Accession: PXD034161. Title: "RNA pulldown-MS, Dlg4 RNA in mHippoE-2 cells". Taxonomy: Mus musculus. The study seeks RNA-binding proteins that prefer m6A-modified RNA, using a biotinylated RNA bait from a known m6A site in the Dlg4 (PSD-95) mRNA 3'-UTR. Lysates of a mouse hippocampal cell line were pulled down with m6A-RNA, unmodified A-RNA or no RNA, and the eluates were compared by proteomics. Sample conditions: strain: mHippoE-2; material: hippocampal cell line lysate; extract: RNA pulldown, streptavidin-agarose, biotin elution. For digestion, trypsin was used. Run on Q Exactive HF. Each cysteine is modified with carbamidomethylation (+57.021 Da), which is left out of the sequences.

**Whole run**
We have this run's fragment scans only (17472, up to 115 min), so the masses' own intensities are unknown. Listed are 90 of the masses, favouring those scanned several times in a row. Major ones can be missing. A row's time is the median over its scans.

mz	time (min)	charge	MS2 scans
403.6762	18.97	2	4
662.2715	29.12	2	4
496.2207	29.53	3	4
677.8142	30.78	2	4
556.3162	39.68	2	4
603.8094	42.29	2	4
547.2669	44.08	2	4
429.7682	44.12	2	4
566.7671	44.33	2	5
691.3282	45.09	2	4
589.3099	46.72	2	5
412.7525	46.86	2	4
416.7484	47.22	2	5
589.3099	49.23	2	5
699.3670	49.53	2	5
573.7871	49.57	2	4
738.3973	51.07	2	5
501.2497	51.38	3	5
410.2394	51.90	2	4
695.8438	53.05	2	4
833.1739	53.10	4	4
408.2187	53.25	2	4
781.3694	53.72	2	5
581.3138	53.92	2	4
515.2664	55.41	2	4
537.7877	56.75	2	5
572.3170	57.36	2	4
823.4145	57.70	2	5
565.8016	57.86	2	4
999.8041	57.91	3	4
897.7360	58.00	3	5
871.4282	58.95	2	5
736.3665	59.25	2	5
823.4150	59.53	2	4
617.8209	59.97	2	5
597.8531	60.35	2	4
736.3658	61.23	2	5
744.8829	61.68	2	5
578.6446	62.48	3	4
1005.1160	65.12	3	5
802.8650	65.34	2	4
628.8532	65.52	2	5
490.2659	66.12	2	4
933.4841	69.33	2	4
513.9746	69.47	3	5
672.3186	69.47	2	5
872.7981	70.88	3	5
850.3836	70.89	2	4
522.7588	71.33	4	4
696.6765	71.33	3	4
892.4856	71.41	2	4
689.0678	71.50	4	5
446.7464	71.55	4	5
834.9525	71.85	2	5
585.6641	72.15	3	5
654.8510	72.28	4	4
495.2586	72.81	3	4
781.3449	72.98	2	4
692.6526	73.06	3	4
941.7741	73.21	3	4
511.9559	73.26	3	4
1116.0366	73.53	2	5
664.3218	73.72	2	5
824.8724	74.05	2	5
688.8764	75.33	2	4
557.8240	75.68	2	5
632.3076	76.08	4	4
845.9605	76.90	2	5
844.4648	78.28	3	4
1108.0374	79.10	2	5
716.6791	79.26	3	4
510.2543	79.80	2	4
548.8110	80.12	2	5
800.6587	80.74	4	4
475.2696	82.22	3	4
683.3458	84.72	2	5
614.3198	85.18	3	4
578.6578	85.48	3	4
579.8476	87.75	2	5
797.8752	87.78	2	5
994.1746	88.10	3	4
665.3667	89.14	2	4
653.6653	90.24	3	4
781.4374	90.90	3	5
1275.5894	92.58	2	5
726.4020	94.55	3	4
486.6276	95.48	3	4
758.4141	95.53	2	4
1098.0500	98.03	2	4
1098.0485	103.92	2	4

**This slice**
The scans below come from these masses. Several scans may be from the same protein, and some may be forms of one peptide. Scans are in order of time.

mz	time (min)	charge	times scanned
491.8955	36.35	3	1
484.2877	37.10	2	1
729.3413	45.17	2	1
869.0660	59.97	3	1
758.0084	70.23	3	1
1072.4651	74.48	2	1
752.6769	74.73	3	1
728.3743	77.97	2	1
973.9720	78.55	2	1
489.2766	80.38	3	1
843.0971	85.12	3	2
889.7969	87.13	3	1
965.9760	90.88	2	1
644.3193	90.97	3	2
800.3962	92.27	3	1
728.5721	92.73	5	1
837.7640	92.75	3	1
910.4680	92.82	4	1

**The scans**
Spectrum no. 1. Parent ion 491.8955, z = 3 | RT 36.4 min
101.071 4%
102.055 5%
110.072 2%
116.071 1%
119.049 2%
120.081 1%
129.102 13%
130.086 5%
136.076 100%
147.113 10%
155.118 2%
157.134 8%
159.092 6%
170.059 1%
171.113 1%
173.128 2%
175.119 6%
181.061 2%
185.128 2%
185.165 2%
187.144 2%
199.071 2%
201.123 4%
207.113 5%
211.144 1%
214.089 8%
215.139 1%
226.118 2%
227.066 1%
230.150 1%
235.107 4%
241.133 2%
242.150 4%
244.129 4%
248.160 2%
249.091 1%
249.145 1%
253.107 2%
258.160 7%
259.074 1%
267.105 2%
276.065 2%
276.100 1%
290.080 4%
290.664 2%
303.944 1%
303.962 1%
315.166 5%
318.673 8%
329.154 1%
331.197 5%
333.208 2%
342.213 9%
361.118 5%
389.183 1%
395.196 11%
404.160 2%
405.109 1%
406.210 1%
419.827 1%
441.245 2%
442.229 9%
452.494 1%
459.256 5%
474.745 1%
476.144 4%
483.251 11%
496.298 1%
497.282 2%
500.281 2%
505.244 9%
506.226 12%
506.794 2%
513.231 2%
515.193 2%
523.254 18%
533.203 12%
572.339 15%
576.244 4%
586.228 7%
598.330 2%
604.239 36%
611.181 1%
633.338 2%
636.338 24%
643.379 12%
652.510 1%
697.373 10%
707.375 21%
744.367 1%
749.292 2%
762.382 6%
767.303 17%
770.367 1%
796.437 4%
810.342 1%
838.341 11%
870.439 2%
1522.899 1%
Peak identities: 147.113: y1 +K; 248.160: y2 +T; 395.196: y3 +M(ox); 523.254: y4 +Q; 636.338: y5 +L; 318.673: y5^2; 707.375: y6 +A; 870.439: y7 +Y; 244.129: b2 +KD; 404.160: b3 +C; 533.203: b4 +E; 267.105: b4^2; 604.239: b5 +A; 767.303: b6 +Y; 838.341: b7 +A; 129.102: y1-H2O; 130.086: y1-NH3; 230.150: y2-H2O; 116.071: y2-NH3^2; 331.197: y3-CH4SO; 459.256: y4-CH4SO; 505.244: y4-H2O; 506.226: y4-NH3; 572.339: y5-CH4SO; 643.379: y6-CH4SO; 226.118: b2-H2O; 515.193: b4-H2O; 586.228: b5-H2O; 749.292: b6-H2O; 576.244: a5; 810.342: a7; 157.134: internal-AL-CO; 185.128: internal-AL; 207.113: internal-AY-CO; 235.107: internal-AY; 242.150: internal-LQ; 249.091: internal-M(ox)T; 276.065: internal-DC; 276.100: internal-QM(ox); 290.080: internal-CE; 361.118: internal-CEA; 389.183: internal-LQM(ox); 405.109: internal-DCE; 476.144: internal-DCEA; 101.071: imm. Q; 102.055: imm. E; 136.076: imm. Y
Best candidate: KDCEAYALQM(ox)TK [99%]
Source protein: Exosome RNA helicase MTR4 (Mtrex, Q9CZU3)

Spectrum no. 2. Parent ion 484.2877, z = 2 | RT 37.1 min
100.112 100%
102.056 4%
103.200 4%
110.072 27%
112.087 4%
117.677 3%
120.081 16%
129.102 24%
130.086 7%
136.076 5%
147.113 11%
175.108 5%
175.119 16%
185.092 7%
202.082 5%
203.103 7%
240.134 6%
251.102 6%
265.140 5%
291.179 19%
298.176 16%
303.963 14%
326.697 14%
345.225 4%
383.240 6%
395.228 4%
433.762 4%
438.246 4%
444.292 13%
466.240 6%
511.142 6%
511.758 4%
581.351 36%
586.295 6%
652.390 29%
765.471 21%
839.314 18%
Peak identities: 175.119: y1 +R; 345.225: y3 +VA; 444.292: y4 +V; 581.351: y5 +H; 291.179: y5^2; 652.390: y6 +A; 326.697: y6^2; 765.471: y7 +L; 383.240: y7^2; 433.762: y8^2 +T; 203.103: b2 +TT; 185.092: b2-H2O; 298.176: b3-H2O; 175.108: a2; 110.072: imm. H; 112.087: imm. R-NH3
Best candidate: TTLAHVVAR [99%]
Source protein: Chromosome transmission fidelity protein 18 homolog (Chtf18, Q8BIW9)

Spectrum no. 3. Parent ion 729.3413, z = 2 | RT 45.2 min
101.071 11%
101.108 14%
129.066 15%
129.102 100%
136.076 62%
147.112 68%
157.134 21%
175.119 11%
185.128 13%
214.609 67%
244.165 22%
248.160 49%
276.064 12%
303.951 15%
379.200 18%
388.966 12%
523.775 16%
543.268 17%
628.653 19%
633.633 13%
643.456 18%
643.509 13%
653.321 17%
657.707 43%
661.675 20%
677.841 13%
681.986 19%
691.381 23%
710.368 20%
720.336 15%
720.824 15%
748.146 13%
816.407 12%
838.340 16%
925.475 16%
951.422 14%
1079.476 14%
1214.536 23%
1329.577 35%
Relative to scan 1, the neutral mass is about 16.00 Da lighter. The peaks in common include scan 1's b7, y1 and y2. Moved by the same mass: scan 1's y3 to 379.200, y6 to 691.381.
Peak identities: 147.112: y1 +K; 248.160: y2 +T; 379.200: y3 +M; 691.381: y6 +ALQ; 925.475: y8 +AY; 1214.536: y10 +CE; 1329.577: y11 +D; 838.340: b7; 951.422: b8 +L; 1079.476: b9 +Q; 129.102: y1-H2O; 101.108: a1; 720.336: parent-H2O^2; 720.824: parent-NH3^2; 157.134: internal-AL-CO; 185.128: internal-AL; 276.064: internal-DC; 101.071: imm. Q; 136.076: imm. Y
Best candidate: KDCEAYALQMTK [99%]
Source protein: Exosome RNA helicase MTR4 (Mtrex, Q9CZU3)

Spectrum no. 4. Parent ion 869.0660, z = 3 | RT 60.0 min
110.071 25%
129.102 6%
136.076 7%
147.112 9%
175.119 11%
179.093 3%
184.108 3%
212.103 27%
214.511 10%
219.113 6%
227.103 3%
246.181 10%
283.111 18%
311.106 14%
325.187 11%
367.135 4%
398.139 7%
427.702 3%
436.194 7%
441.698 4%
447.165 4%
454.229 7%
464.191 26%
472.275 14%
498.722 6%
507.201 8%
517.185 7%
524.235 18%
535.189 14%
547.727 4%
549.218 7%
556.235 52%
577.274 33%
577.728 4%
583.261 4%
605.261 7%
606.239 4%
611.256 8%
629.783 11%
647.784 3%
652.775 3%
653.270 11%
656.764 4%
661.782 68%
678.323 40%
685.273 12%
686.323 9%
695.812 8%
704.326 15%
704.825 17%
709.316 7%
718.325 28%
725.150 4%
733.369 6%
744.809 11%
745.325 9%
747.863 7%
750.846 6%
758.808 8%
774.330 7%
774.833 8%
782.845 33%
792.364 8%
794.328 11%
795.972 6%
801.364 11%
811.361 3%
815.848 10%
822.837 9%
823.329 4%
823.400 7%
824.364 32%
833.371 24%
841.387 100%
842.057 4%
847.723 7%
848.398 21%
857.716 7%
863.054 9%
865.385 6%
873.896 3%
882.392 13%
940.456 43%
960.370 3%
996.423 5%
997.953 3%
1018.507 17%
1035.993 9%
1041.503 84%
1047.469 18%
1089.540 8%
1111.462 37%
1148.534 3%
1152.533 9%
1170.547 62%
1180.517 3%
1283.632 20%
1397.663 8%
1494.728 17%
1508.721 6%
Peak identities: 175.119: y1 +R; 464.191: y3 +CE; 577.274: y4 +L; 678.323: y5 +T; 841.387: y6 +Y; 940.456: y7 +V; 1041.503: y8 +T; 1170.547: y9 +E; 1283.632: y10 +L; 1397.663: y11 +N; 1494.728: y12 +P; 747.863: y12^2; 1035.993: y17^2; 311.106: b2 +M(ox)Y; 398.139: b3 +S; 535.189: b4 +H; 745.325: b6 +PL; 882.392: b7 +H; 441.698: b7^2; 996.423: b8 +N; 498.722: b8^2; 1111.462: b9 +D; 556.235: b9^2; 661.782: b11^2 +PN; 718.325: b12^2 +L; 782.845: b13^2 +E; 833.371: b14^2 +T; 447.165: y3-NH3; 824.364: y6-NH3; 1152.533: y9-H2O; 517.185: b4-H2O; 1047.469: b9-CH4SO; 547.727: b9-NH3^2; 652.775: b11-H2O^2; 653.270: b11-NH3^2; 709.316: b12-H2O^2; 774.330: b13-NH3^2; 873.896: b15-H2O^2; 283.111: a2; 507.201: a4; 863.054: parent-H2O^3; 184.108: internal-PN-CO; 212.103: internal-PN; 325.187: internal-PNL; 367.135: internal-HND; 454.229: internal-PNLE; 110.071: imm. H; 136.076: imm. Y; 774.833: b13-NH3^2+i
Best candidate: M(ox)YSHPLHNDPNLETVYTLCER [99%]
Source protein: Exosome RNA helicase MTR4 (Mtrex, Q9CZU3)

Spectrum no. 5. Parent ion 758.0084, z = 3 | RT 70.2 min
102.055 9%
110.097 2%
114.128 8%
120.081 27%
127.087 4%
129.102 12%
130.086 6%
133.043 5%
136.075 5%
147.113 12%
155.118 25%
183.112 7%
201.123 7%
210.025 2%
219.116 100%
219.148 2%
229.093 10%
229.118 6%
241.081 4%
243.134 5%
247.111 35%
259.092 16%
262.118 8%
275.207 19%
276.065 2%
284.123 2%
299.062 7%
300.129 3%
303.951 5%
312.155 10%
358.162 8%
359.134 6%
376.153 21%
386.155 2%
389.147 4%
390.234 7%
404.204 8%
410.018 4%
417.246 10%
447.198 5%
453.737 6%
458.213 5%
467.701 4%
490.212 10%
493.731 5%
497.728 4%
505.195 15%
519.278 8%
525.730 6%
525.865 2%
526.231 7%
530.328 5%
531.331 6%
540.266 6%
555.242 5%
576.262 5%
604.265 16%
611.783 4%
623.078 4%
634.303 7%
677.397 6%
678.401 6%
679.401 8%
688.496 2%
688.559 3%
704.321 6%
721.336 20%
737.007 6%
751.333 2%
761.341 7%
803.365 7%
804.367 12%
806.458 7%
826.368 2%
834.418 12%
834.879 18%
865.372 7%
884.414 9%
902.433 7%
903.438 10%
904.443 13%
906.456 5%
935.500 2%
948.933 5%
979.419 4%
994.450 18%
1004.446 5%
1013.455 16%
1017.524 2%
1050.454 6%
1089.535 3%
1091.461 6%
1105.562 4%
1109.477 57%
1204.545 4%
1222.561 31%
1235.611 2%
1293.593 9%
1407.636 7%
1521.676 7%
Peak identities: 147.113: y1 +K; 275.207: y2 +K; 390.234: y3 +D; 519.278: y4 +E; 634.303: y5 +D; 721.336: y6 +S; 834.418: y7 +L; 994.450: y8 +C; 497.728: y8^2; 1109.477: y9 +D; 555.242: y9^2; 1222.561: y10 +I; 611.783: y10^2; 1293.593: y11 +A; 1407.636: y12 +N; 704.321: y12^2; 1521.676: y13 +N; 761.341: y13^2; 834.879: y14^2 +F; 884.414: y15^2 +V; 948.933: y16^2 +E; 1013.455: y17^2 +E; 247.111: b2 +M(ox)V; 376.153: b3 +E; 505.195: b4 +E; 604.265: b5 +V; 751.333: b6 +F; 865.372: b7 +N; 979.419: b8 +N; 1050.454: b9 +A; 129.102: y1-H2O; 130.086: y1-NH3; 1091.461: y9-H2O; 1204.545: y10-H2O; 826.368: y14-NH3^2; 1004.446: y17-H2O^2; 183.112: b2-CH4SO; 312.155: b3-CH4SO; 540.266: b5-CH4SO; 219.116: a2; 201.123: internal-LS; 229.093: internal-NN; 229.118: internal-VE; 241.081: internal-EE-H2O; 259.092: internal-EE; 262.118: internal-FN; 276.065: internal-DC; 300.129: internal-NNA; 358.162: internal-VEE; 389.147: internal-IDC; 447.198: internal-FNNA; 102.055: imm. E; 120.081: imm. F; 133.043: imm. C(cam)
Best candidate: M(ox)VEEVFNNAIDCLSDEDKK [99%]
Source protein: Exosome RNA helicase MTR4 (Mtrex, Q9CZU3)

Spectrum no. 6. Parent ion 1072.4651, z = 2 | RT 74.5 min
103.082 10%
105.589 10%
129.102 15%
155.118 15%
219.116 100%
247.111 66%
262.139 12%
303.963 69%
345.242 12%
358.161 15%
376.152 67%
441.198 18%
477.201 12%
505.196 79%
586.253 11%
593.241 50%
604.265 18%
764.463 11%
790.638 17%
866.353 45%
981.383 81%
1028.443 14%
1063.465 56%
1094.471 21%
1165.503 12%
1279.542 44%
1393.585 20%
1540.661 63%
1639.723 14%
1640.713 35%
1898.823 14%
Relative to scan 5, this peptide measures about 128.09 Da lighter. Recurring here: that scan's b2, b3, b4 and b5. Shifted by that mass: scan 5's y3 to 262.139 (y2 here), y6 to 593.241 (y5 here), y8 to 866.353 (y7 here), y9 to 981.383 (y8 here), y10 to 1094.471 (y9 here).
Peak identities: 262.139: y2 +DK; 593.241: y5 +SDE; 866.353: y7 +CL; 981.383: y8 +D; 1094.471: y9 +I; 1165.503: y10 +A; 1279.542: y11 +N; 1393.585: y12 +N; 1540.661: y13 +F; 1639.723: y14 +V; 247.111: b2 +M(ox)V; 376.152: b3 +E; 505.196: b4 +E; 604.265: b5 +V; 129.102: y1-H2O; 441.198: b4-CH4SO; 586.253: b5-H2O; 219.116: a2; 477.201: a4; 1063.465: parent-H2O^2; 358.161: internal-VEE
Best candidate: M(ox)VEEVFNNAIDCLSDEDK [99%]
Source protein: Exosome RNA helicase MTR4 (Mtrex, Q9CZU3)

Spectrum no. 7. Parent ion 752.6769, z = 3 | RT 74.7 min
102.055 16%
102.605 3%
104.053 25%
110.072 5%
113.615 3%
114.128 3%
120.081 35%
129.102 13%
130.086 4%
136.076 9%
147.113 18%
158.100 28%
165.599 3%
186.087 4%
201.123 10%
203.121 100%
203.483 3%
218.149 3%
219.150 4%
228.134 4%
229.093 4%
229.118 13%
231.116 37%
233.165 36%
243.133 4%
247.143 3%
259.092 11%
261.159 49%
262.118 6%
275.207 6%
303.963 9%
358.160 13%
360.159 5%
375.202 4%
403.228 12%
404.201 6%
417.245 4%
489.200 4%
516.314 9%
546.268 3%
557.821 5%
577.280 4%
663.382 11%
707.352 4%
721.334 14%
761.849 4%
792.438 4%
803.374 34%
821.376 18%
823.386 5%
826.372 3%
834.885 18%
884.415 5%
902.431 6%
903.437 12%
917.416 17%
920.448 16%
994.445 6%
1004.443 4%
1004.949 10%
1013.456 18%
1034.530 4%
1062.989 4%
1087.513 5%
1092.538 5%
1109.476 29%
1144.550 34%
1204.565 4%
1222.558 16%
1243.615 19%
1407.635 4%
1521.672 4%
Against scan 5, the neutral mass is about 15.99 Da lighter. The peaks in common include scan 5's y8, y9, y10, y12, y13, y14^2, y15^2 and y17^2. Shifted by that mass: scan 5's b2 to 231.116, b3 to 360.159, b4 to 489.200.
Peak identities: 147.113: y1 +K; 275.207: y2 +K; 721.334: y6; 994.445: y8 +CL; 1109.476: y9 +D; 1222.558: y10 +I; 1407.635: y12 +NA; 1521.672: y13 +N; 834.885: y14^2 +F; 884.415: y15^2 +V; 1013.456: y17^2 +EE; 1062.989: y18^2 +V; 231.116: b2 +MV; 360.159: b3 +E; 489.200: b4 +E; 129.102: y1-H2O; 130.086: y1-NH3; 826.372: y14-NH3^2; 1004.443: y17-H2O^2; 1004.949: y17-NH3^2; 203.121: a2; 186.087: internal-NA; 201.123: internal-LS; 219.150: internal-VF-CO; 229.093: internal-NN; 229.118: internal-VE; 247.143: internal-VF; 259.092: internal-EE; 262.118: internal-FN; 358.160: internal-VEE; 102.055: imm. E; 104.053: imm. M; 120.081: imm. F
Best candidate: MVEEVFNNAIDCLSDEDKK [99%]
Source protein: Exosome RNA helicase MTR4 (Mtrex, Q9CZU3)

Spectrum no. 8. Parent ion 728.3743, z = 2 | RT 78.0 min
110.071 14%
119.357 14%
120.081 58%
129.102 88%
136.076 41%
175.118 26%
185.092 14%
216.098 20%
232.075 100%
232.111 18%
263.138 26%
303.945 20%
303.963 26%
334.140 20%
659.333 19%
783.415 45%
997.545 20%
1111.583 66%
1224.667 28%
Peak identities: 175.118: y1 +R; 783.415: y6; 997.545: y8 +TL; 1111.583: y9 +N; 1224.667: y10 +I; 232.075: b2 +AC; 216.098: internal-NT; 120.081: imm. F; 136.076: imm. Y
Best candidate: ACINTLQFLYGR [90%]
Source protein: Chromosome transmission fidelity protein 18 homolog (Chtf18, Q8BIW9)

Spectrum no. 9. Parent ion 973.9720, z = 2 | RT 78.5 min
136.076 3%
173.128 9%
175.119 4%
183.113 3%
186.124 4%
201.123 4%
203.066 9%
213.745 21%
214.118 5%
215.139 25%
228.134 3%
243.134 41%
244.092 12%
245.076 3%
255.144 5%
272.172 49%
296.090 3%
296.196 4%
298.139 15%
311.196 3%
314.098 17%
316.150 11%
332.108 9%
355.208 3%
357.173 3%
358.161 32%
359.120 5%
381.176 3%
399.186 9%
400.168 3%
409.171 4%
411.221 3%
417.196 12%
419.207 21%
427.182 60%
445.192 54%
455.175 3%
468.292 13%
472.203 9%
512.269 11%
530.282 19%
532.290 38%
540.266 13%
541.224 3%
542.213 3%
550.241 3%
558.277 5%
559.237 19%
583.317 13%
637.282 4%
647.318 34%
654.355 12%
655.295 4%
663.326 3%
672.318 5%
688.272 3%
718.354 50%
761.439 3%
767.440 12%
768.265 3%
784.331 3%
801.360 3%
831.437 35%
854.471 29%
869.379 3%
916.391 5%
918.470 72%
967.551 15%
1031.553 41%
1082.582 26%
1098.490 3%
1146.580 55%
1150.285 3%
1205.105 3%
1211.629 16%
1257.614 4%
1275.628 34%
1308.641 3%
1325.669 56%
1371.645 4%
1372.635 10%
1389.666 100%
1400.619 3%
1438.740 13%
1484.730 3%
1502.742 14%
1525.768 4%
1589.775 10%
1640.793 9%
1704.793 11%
Peak identities: 175.119: y1 +R; 272.172: y2 +P; 419.207: y3 +M(ox); 532.290: y4 +L; 647.318: y5 +D; 718.354: y6 +A; 831.437: y7 +L; 918.470: y8 +S; 1031.553: y9 +L; 1146.580: y10 +D; 1275.628: y11 +E; 1389.666: y12 +N; 1502.742: y13 +I; 1589.775: y14 +S; 243.134: b2 +IE; 358.161: b3 +D; 445.192: b4 +S; 558.277: b5 +I; 672.318: b6 +N; 801.360: b7 +E; 916.391: b8 +D; 255.144: y2-NH3; 355.208: y3-CH4SO; 468.292: y4-CH4SO; 583.317: y5-CH4SO; 654.355: y6-CH4SO; 767.440: y7-CH4SO; 854.471: y8-CH4SO; 967.551: y9-CH4SO; 1082.582: y10-CH4SO; 1211.629: y11-CH4SO; 1257.614: y11-H2O; 1325.669: y12-CH4SO; 1371.645: y12-H2O; 1372.635: y12-NH3; 1484.730: y13-H2O; 427.182: b4-H2O; 540.266: b5-H2O; 655.295: b6-NH3; 784.331: b7-NH3; 1098.490: b10-H2O; 215.139: a2; 417.196: a4; 530.282: a5; 173.128: internal-SI-CO; 183.113: internal-SI-H2O; 201.123: internal-SI; 203.066: internal-DS; 228.134: internal-IN; 244.092: internal-NE; 245.076: internal-ED; 298.139: internal-DSI-H2O; 314.098: internal-EDS-H2O; 316.150: internal-DSI; 332.108: internal-EDS; 357.173: internal-INE; 359.120: internal-NED; 472.203: internal-INED
Best candidate: IEDSINEDLSLADLM(ox)PR [99%]
Source protein: Exosome RNA helicase MTR4 (Mtrex, Q9CZU3)

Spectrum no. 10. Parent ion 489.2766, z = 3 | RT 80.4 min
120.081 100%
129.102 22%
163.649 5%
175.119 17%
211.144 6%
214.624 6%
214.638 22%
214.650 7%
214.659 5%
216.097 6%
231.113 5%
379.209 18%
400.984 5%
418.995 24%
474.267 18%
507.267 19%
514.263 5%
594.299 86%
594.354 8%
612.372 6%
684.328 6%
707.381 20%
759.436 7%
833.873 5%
Peak identities: 175.119: y1 +R; 379.209: y3 +FG; 507.267: y4 +Q; 594.299: y5 +S; 707.381: y6 +L; 612.372: b6; 759.436: b7 +F; 211.144: b2-NH3; 216.097: internal-SQ; 120.081: imm. F
Best candidate: KVPLSSFLSQFGR [99%]
Source protein: RNA 5'-monophosphate methyltransferase (Bcdin3d, Q91YP1)

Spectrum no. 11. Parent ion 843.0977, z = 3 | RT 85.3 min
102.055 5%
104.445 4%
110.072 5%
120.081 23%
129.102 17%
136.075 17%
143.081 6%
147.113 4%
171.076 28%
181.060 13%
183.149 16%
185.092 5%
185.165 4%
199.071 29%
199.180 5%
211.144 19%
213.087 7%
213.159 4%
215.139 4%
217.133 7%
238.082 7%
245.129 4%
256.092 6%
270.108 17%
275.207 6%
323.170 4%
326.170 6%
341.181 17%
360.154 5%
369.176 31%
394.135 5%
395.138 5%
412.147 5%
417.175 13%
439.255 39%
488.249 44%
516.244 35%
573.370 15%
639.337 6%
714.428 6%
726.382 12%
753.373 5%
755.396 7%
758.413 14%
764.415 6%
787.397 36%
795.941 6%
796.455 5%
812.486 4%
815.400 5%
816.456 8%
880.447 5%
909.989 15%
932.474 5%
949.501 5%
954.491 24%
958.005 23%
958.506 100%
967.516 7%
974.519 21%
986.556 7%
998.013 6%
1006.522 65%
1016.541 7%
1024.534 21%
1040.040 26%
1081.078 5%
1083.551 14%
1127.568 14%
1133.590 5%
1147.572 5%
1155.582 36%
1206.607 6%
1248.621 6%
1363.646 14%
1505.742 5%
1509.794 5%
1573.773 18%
Peak identities: 147.113: y1 +K; 275.207: y2 +K; 573.370: y5 +QGL; 816.456: y7 +QD; 986.556: y9 +GI; 1133.590: y10 +M(ox); 1248.621: y11 +D; 1363.646: y12 +D; 1573.773: y14 +PI; 787.397: y14^2; 1006.522: y18^2; 245.129: b2 +FP; 360.154: b3 +D; 417.175: b4 +G; 516.244: b5 +V; 726.382: b7 +PL; 954.491: b9 +LD; 129.102: y1-H2O; 1509.794: y14-CH4SO; 755.396: y14-CH4SO^2; 974.519: y18-CH4SO^2; 998.013: y18-NH3^2; 217.133: a2; 488.249: a5; 270.108: internal-PDG; 326.170: internal-LDP; 369.176: internal-PDGV; 439.255: internal-PLLD; 120.081: imm. F
Best candidate: FPDGVPLLDPIDDM(ox)GIQDQGLKK [99%]
Source protein: Exosome RNA helicase MTR4 (Mtrex, Q9CZU3)

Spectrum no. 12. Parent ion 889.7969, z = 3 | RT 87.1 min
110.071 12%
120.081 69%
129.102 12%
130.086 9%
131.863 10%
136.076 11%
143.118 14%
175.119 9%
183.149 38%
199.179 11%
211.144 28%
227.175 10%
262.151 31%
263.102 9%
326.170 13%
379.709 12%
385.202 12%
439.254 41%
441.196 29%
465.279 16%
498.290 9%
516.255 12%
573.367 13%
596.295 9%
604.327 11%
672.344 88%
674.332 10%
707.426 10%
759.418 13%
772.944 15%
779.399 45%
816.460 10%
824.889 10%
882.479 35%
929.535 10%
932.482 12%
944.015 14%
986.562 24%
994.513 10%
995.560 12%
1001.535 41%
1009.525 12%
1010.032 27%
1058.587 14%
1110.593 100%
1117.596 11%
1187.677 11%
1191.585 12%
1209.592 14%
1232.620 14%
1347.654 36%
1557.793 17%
Relative to scan 11, the neutral mass is about 140.10 Da heavier. The peaks in common include that scan's y5, y7 and y9.
Peak identities: 573.367: y5; 816.460: y7 +QD; 929.535: y8 +I; 465.279: y8^2; 986.562: y9 +G; 1117.596: y10 +M; 1232.620: y11 +D; 1347.654: y12 +D; 674.332: y12^2; 1557.793: y14 +PI; 779.399: y14^2; 516.255: b4; 672.344: b6 +GV; 385.202: b7^2 +P; 882.479: b8 +L; 995.560: b9 +L; 498.290: b9^2; 1110.593: b10 +D; 604.327: b11^2 +P; 129.102: y1-H2O; 130.086: y1-NH3; 183.149: internal-PL-CO; 199.179: internal-LL-CO; 211.144: internal-PL; 227.175: internal-LL; 326.170: internal-LDP; 439.254: internal-PLLD; 441.196: internal-DPID; 120.081: imm. F
Best candidate: RFPDGVPLLDPIDDMGIQDQGLKK [99%]
Source protein: Exosome RNA helicase MTR4 (Mtrex, Q9CZU3)

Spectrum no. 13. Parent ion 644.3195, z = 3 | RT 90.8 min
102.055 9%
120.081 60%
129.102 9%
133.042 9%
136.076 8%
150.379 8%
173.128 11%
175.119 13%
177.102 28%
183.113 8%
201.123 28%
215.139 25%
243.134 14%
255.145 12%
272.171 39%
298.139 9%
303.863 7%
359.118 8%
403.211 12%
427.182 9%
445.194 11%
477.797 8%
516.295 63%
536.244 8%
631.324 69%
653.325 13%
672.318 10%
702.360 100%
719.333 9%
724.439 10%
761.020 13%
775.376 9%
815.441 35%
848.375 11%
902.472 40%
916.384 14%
Compared with scan 9, the neutral mass is about 15.99 Da lighter. Shared peaks include scan 9's b2, b4, b6, b8, y1 and y2. Moved by the same mass: scan 9's y3 to 403.211, y4 to 516.295, y5 to 631.324, y6 to 702.360, y7 to 815.441.
Peak identities: 175.119: y1 +R; 272.171: y2 +P; 403.211: y3 +M; 516.295: y4 +L; 631.324: y5 +D; 702.360: y6 +A; 815.441: y7 +L; 902.472: y8 +S; 243.134: b2 +IE; 445.194: b4 +DS; 672.318: b6 +IN; 916.384: b8 +ED; 255.145: y2-NH3; 427.182: b4-H2O; 215.139: a2; 173.128: internal-SI-CO; 183.113: internal-SI-H2O; 201.123: internal-SI; 359.118: internal-NED; 102.055: imm. E
Best candidate: IEDSINEDLSLADLMPR [99%]
Source protein: Exosome RNA helicase MTR4 (Mtrex, Q9CZU3)

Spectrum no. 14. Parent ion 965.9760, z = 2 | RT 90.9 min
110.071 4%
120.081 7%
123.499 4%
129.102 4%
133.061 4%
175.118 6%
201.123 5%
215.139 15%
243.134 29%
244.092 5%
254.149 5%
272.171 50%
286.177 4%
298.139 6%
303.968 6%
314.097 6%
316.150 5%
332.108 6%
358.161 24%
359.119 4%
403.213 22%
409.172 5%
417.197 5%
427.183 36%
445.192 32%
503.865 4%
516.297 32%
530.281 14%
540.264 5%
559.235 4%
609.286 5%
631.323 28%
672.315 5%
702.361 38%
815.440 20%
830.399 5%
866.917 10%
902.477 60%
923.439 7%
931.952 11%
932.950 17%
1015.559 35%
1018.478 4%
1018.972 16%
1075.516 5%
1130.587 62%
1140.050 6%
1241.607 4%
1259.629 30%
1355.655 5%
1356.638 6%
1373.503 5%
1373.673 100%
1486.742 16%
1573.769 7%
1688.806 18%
The same neutral mass as scan 13, in a different charge state and at about the same time. Shared peaks include scan 13's y1, y2, y3, y4, y5, y6, y7 and y8.
Peak identities: 175.118: y1 +R; 272.171: y2 +P; 403.213: y3 +M; 516.297: y4 +L; 631.323: y5 +D; 702.361: y6 +A; 815.440: y7 +L; 902.477: y8 +S; 1015.559: y9 +L; 1130.587: y10 +D; 1259.629: y11 +E; 1373.673: y12 +N; 1486.742: y13 +I; 1688.806: y15 +DS; 243.134: b2 +IE; 358.161: b3 +D; 445.192: b4 +S; 672.315: b6 +IN; 1241.607: y11-H2O; 1355.655: y12-H2O; 1356.638: y12-NH3; 427.183: b4-H2O; 540.264: b5-H2O; 215.139: a2; 417.197: a4; 201.123: internal-SI; 244.092: internal-NE; 298.139: internal-DSI-H2O; 314.097: internal-EDS-H2O; 316.150: internal-DSI; 332.108: internal-EDS; 359.119: internal-NED
Best candidate: IEDSINEDLSLADLMPR [99%]
Source protein: Exosome RNA helicase MTR4 (Mtrex, Q9CZU3)

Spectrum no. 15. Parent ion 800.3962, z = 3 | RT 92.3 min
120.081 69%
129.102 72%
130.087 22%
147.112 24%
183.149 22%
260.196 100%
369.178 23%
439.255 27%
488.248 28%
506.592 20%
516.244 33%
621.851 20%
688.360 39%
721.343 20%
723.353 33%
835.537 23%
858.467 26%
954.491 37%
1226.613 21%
Compared with scan 11, this peptide measures about 128.10 Da lighter. The peaks in common include that scan's b5, b9 and y1. Shifted by that mass, divided by the ion's charge: scan 11's y7 to 688.360 (y6 here), y9 to 858.467 (y8 here), y14^2 to 723.353 (y13^2 here).
Peak identities: 147.112: y1 +K; 260.196: y2 +L; 688.360: y6; 858.467: y8 +GI; 723.353: y13^2; 516.244: b5; 954.491: b9; 129.102: y1-H2O; 130.087: y1-NH3; 488.248: a5; 369.178: internal-PDGV; 439.255: internal-PLLD; 120.081: imm. F
Best candidate: FPDGVPLLDPIDDM(ox)GIQDQGLK [90%]
Source protein: Exosome RNA helicase MTR4 (Mtrex, Q9CZU3)

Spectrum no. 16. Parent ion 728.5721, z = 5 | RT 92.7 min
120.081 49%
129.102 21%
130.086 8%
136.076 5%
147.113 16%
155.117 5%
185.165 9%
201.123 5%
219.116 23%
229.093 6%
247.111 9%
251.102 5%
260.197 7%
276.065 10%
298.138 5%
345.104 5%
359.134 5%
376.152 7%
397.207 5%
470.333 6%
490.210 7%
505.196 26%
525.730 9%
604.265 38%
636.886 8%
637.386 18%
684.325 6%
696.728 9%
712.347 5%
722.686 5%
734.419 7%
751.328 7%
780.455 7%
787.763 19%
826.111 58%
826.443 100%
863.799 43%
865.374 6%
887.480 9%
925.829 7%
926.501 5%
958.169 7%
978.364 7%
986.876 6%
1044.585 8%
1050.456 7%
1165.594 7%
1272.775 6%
Relative to scan 5, this peptide measures about 1366.82 Da heavier. Recurring here: that scan's b2, b3, b4, b5, b6, b7, b9 and y1.
Peak identities: 147.113: y1 +K; 260.197: y2 +L; 470.333: y4 +PL; 1272.775: y11; 636.886: y11^2; 1044.585: y18^2; 696.728: y18^3; 734.419: y19^3 +L; 787.763: y20^3 +C; 826.111: y21^3 +D; 863.799: y22^3 +I; 887.480: y23^3 +A; 247.111: b2 +M(ox)V; 376.152: b3 +E; 505.196: b4 +E; 604.265: b5 +V; 751.328: b6 +F; 865.374: b7 +N; 1050.456: b9 +NA; 129.102: y1-H2O; 130.086: y1-NH3; 219.116: a2; 201.123: internal-LS; 229.093: internal-NN; 276.065: internal-DC; 120.081: imm. F; 826.443: y21^3+i
Best candidate: M(ox)VEEVFNNAIDCLSDEDKKLPQVEHVLPLLK [99%]
Source protein: Exosome RNA helicase MTR4 (Mtrex, Q9CZU3)

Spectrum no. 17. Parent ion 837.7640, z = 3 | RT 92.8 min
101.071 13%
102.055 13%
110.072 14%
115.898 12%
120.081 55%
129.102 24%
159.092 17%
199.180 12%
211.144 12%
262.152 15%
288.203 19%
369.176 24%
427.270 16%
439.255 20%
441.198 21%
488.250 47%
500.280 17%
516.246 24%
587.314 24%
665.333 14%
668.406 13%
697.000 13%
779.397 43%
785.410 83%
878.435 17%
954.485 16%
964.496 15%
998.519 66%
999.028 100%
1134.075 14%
Compared with scan 11, the neutral mass is about 16.00 Da lighter. Shared peaks include that scan's b5 and b9. Shifted by that mass, divided by the ion's charge: scan 11's y14^2 to 779.397, y18^2 to 998.519.
Peak identities: 779.397: y14^2; 998.519: y18^2; 1134.075: y21^2 +DGV; 516.246: b5; 954.485: b9; 129.102: y1-H2O; 488.250: a5; 369.176: internal-PDGV; 439.255: internal-PLLD; 441.198: internal-DPID; 101.071: imm. Q; 120.081: imm. F; 999.028: y18^2+i
Best candidate: FPDGVPLLDPIDDMGIQDQGLKK [60%]; something unlisted [40%]
Source protein: Exosome RNA helicase MTR4 (Mtrex, Q9CZU3), if the peptide is right

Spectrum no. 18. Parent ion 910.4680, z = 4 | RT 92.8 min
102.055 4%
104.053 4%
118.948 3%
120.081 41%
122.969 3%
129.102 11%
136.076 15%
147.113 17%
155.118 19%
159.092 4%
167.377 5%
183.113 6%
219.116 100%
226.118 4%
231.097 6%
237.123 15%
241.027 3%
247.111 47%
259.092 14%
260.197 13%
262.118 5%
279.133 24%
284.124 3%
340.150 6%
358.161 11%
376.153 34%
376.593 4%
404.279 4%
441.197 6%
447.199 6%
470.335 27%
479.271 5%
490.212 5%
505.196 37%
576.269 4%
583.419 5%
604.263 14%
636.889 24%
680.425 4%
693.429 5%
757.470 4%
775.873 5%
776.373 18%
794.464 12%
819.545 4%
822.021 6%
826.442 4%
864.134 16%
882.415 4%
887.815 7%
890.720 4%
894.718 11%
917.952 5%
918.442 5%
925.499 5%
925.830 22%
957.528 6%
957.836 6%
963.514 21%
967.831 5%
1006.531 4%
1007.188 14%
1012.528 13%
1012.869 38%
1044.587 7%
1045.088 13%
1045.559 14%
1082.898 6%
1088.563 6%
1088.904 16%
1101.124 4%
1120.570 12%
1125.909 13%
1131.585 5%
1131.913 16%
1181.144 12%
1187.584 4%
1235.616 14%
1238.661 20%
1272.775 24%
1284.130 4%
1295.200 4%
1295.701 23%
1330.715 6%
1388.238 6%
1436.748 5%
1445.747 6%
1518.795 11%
The same neutral mass as scan 16, at another charge and at about the same time. Shared peaks include scan 16's b4, b5, y1, y2, y4, y11, y11^2 and y18^2.
Peak identities: 147.113: y1 +K; 260.197: y2 +L; 470.335: y4 +PL; 583.419: y5 +L; 819.545: y7 +HV; 1272.775: y11; 636.889: y11^2; 693.429: y12^2 +L; 757.470: y13^2 +K; 1044.587: y18^2; 1101.124: y19^2 +L; 1181.144: y20^2 +C; 1238.661: y21^2 +D; 1295.200: y22^2 +I; 1330.715: y23^2 +A; 925.499: y24^3 +N; 963.514: y25^3 +N; 1012.528: y26^3 +F; 1045.559: y27^3 +V; 1088.563: y28^3 +E; 1131.585: y29^3 +E; 247.111: b2 +M(ox)V; 376.153: b3 +E; 505.196: b4 +E; 604.263: b5 +V; 129.102: y1-H2O; 183.113: b2-CH4SO; 441.197: b4-CH4SO; 219.116: a2; 576.269: a5; 226.118: internal-PQ; 231.097: internal-EE-CO; 259.092: internal-EE; 262.118: internal-FN; 340.150: internal-VEE-H2O; 358.161: internal-VEE; 447.199: internal-FNNA; 102.055: imm. E; 104.053: imm. M; 120.081: imm. F; 1012.869: y26^3+i; 1045.088: y18^2+i; 1088.904: y28^3+i; 1131.913: y29^3+i
Best candidate: M(ox)VEEVFNNAIDCLSDEDKKLPQVEHVLPLLK [99%]
Source protein: Exosome RNA helicase MTR4 (Mtrex, Q9CZU3)

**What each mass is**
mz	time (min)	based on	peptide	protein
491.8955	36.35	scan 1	KDCEAYALQM(ox)TK	Mtrex
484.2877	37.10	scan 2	TTLAHVVAR	Chtf18
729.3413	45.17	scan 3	KDCEAYALQMTK	Mtrex
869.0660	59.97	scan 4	M(ox)YSHPLHNDPNLETVYTLCER	Mtrex
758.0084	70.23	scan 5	M(ox)VEEVFNNAIDCLSDEDKK	Mtrex
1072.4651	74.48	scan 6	M(ox)VEEVFNNAIDCLSDEDK	Mtrex
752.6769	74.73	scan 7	MVEEVFNNAIDCLSDEDKK	Mtrex
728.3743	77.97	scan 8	ACINTLQFLYGR	Chtf18
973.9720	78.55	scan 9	IEDSINEDLSLADLM(ox)PR	Mtrex
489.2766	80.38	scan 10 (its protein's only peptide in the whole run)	KVPLSSFLSQFGR	Bcdin3d (rests on one peptide)
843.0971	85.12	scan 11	FPDGVPLLDPIDDM(ox)GIQDQGLKK	Mtrex
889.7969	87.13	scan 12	RFPDGVPLLDPIDDMGIQDQGLKK	Mtrex
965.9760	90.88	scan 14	IEDSINEDLSLADLMPR	Mtrex
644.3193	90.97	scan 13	IEDSINEDLSLADLMPR	Mtrex
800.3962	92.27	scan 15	FPDGVPLLDPIDDM(ox)GIQDQGLK	Mtrex
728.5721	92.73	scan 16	M(ox)VEEVFNNAIDCLSDEDKKLPQVEHVLPLLK	Mtrex
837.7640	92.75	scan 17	FPDGVPLLDPIDDMGIQDQGLKK (uncertain)	Mtrex, if the peptide is right
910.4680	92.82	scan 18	M(ox)VEEVFNNAIDCLSDEDKKLPQVEHVLPLLK	Mtrex

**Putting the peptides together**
- Scans 1, 3, 4, 5, 6, 7, 9, 11, 12, 13, 14, 15, 16 and 18: 9 peptides of Exosome RNA helicase MTR4 (Mtrex, Q9CZU3). These scans cover residues 80-96, 395-406, 417-447, 767-790 and 802-822 of its 1040 residues. Scan 17 may belong here too.
- Scans 2 and 8: 2 peptides of Chromosome transmission fidelity protein 18 homolog (Chtf18, Q8BIW9). These scans cover residues 376-384 and 545-556 of its 969 residues.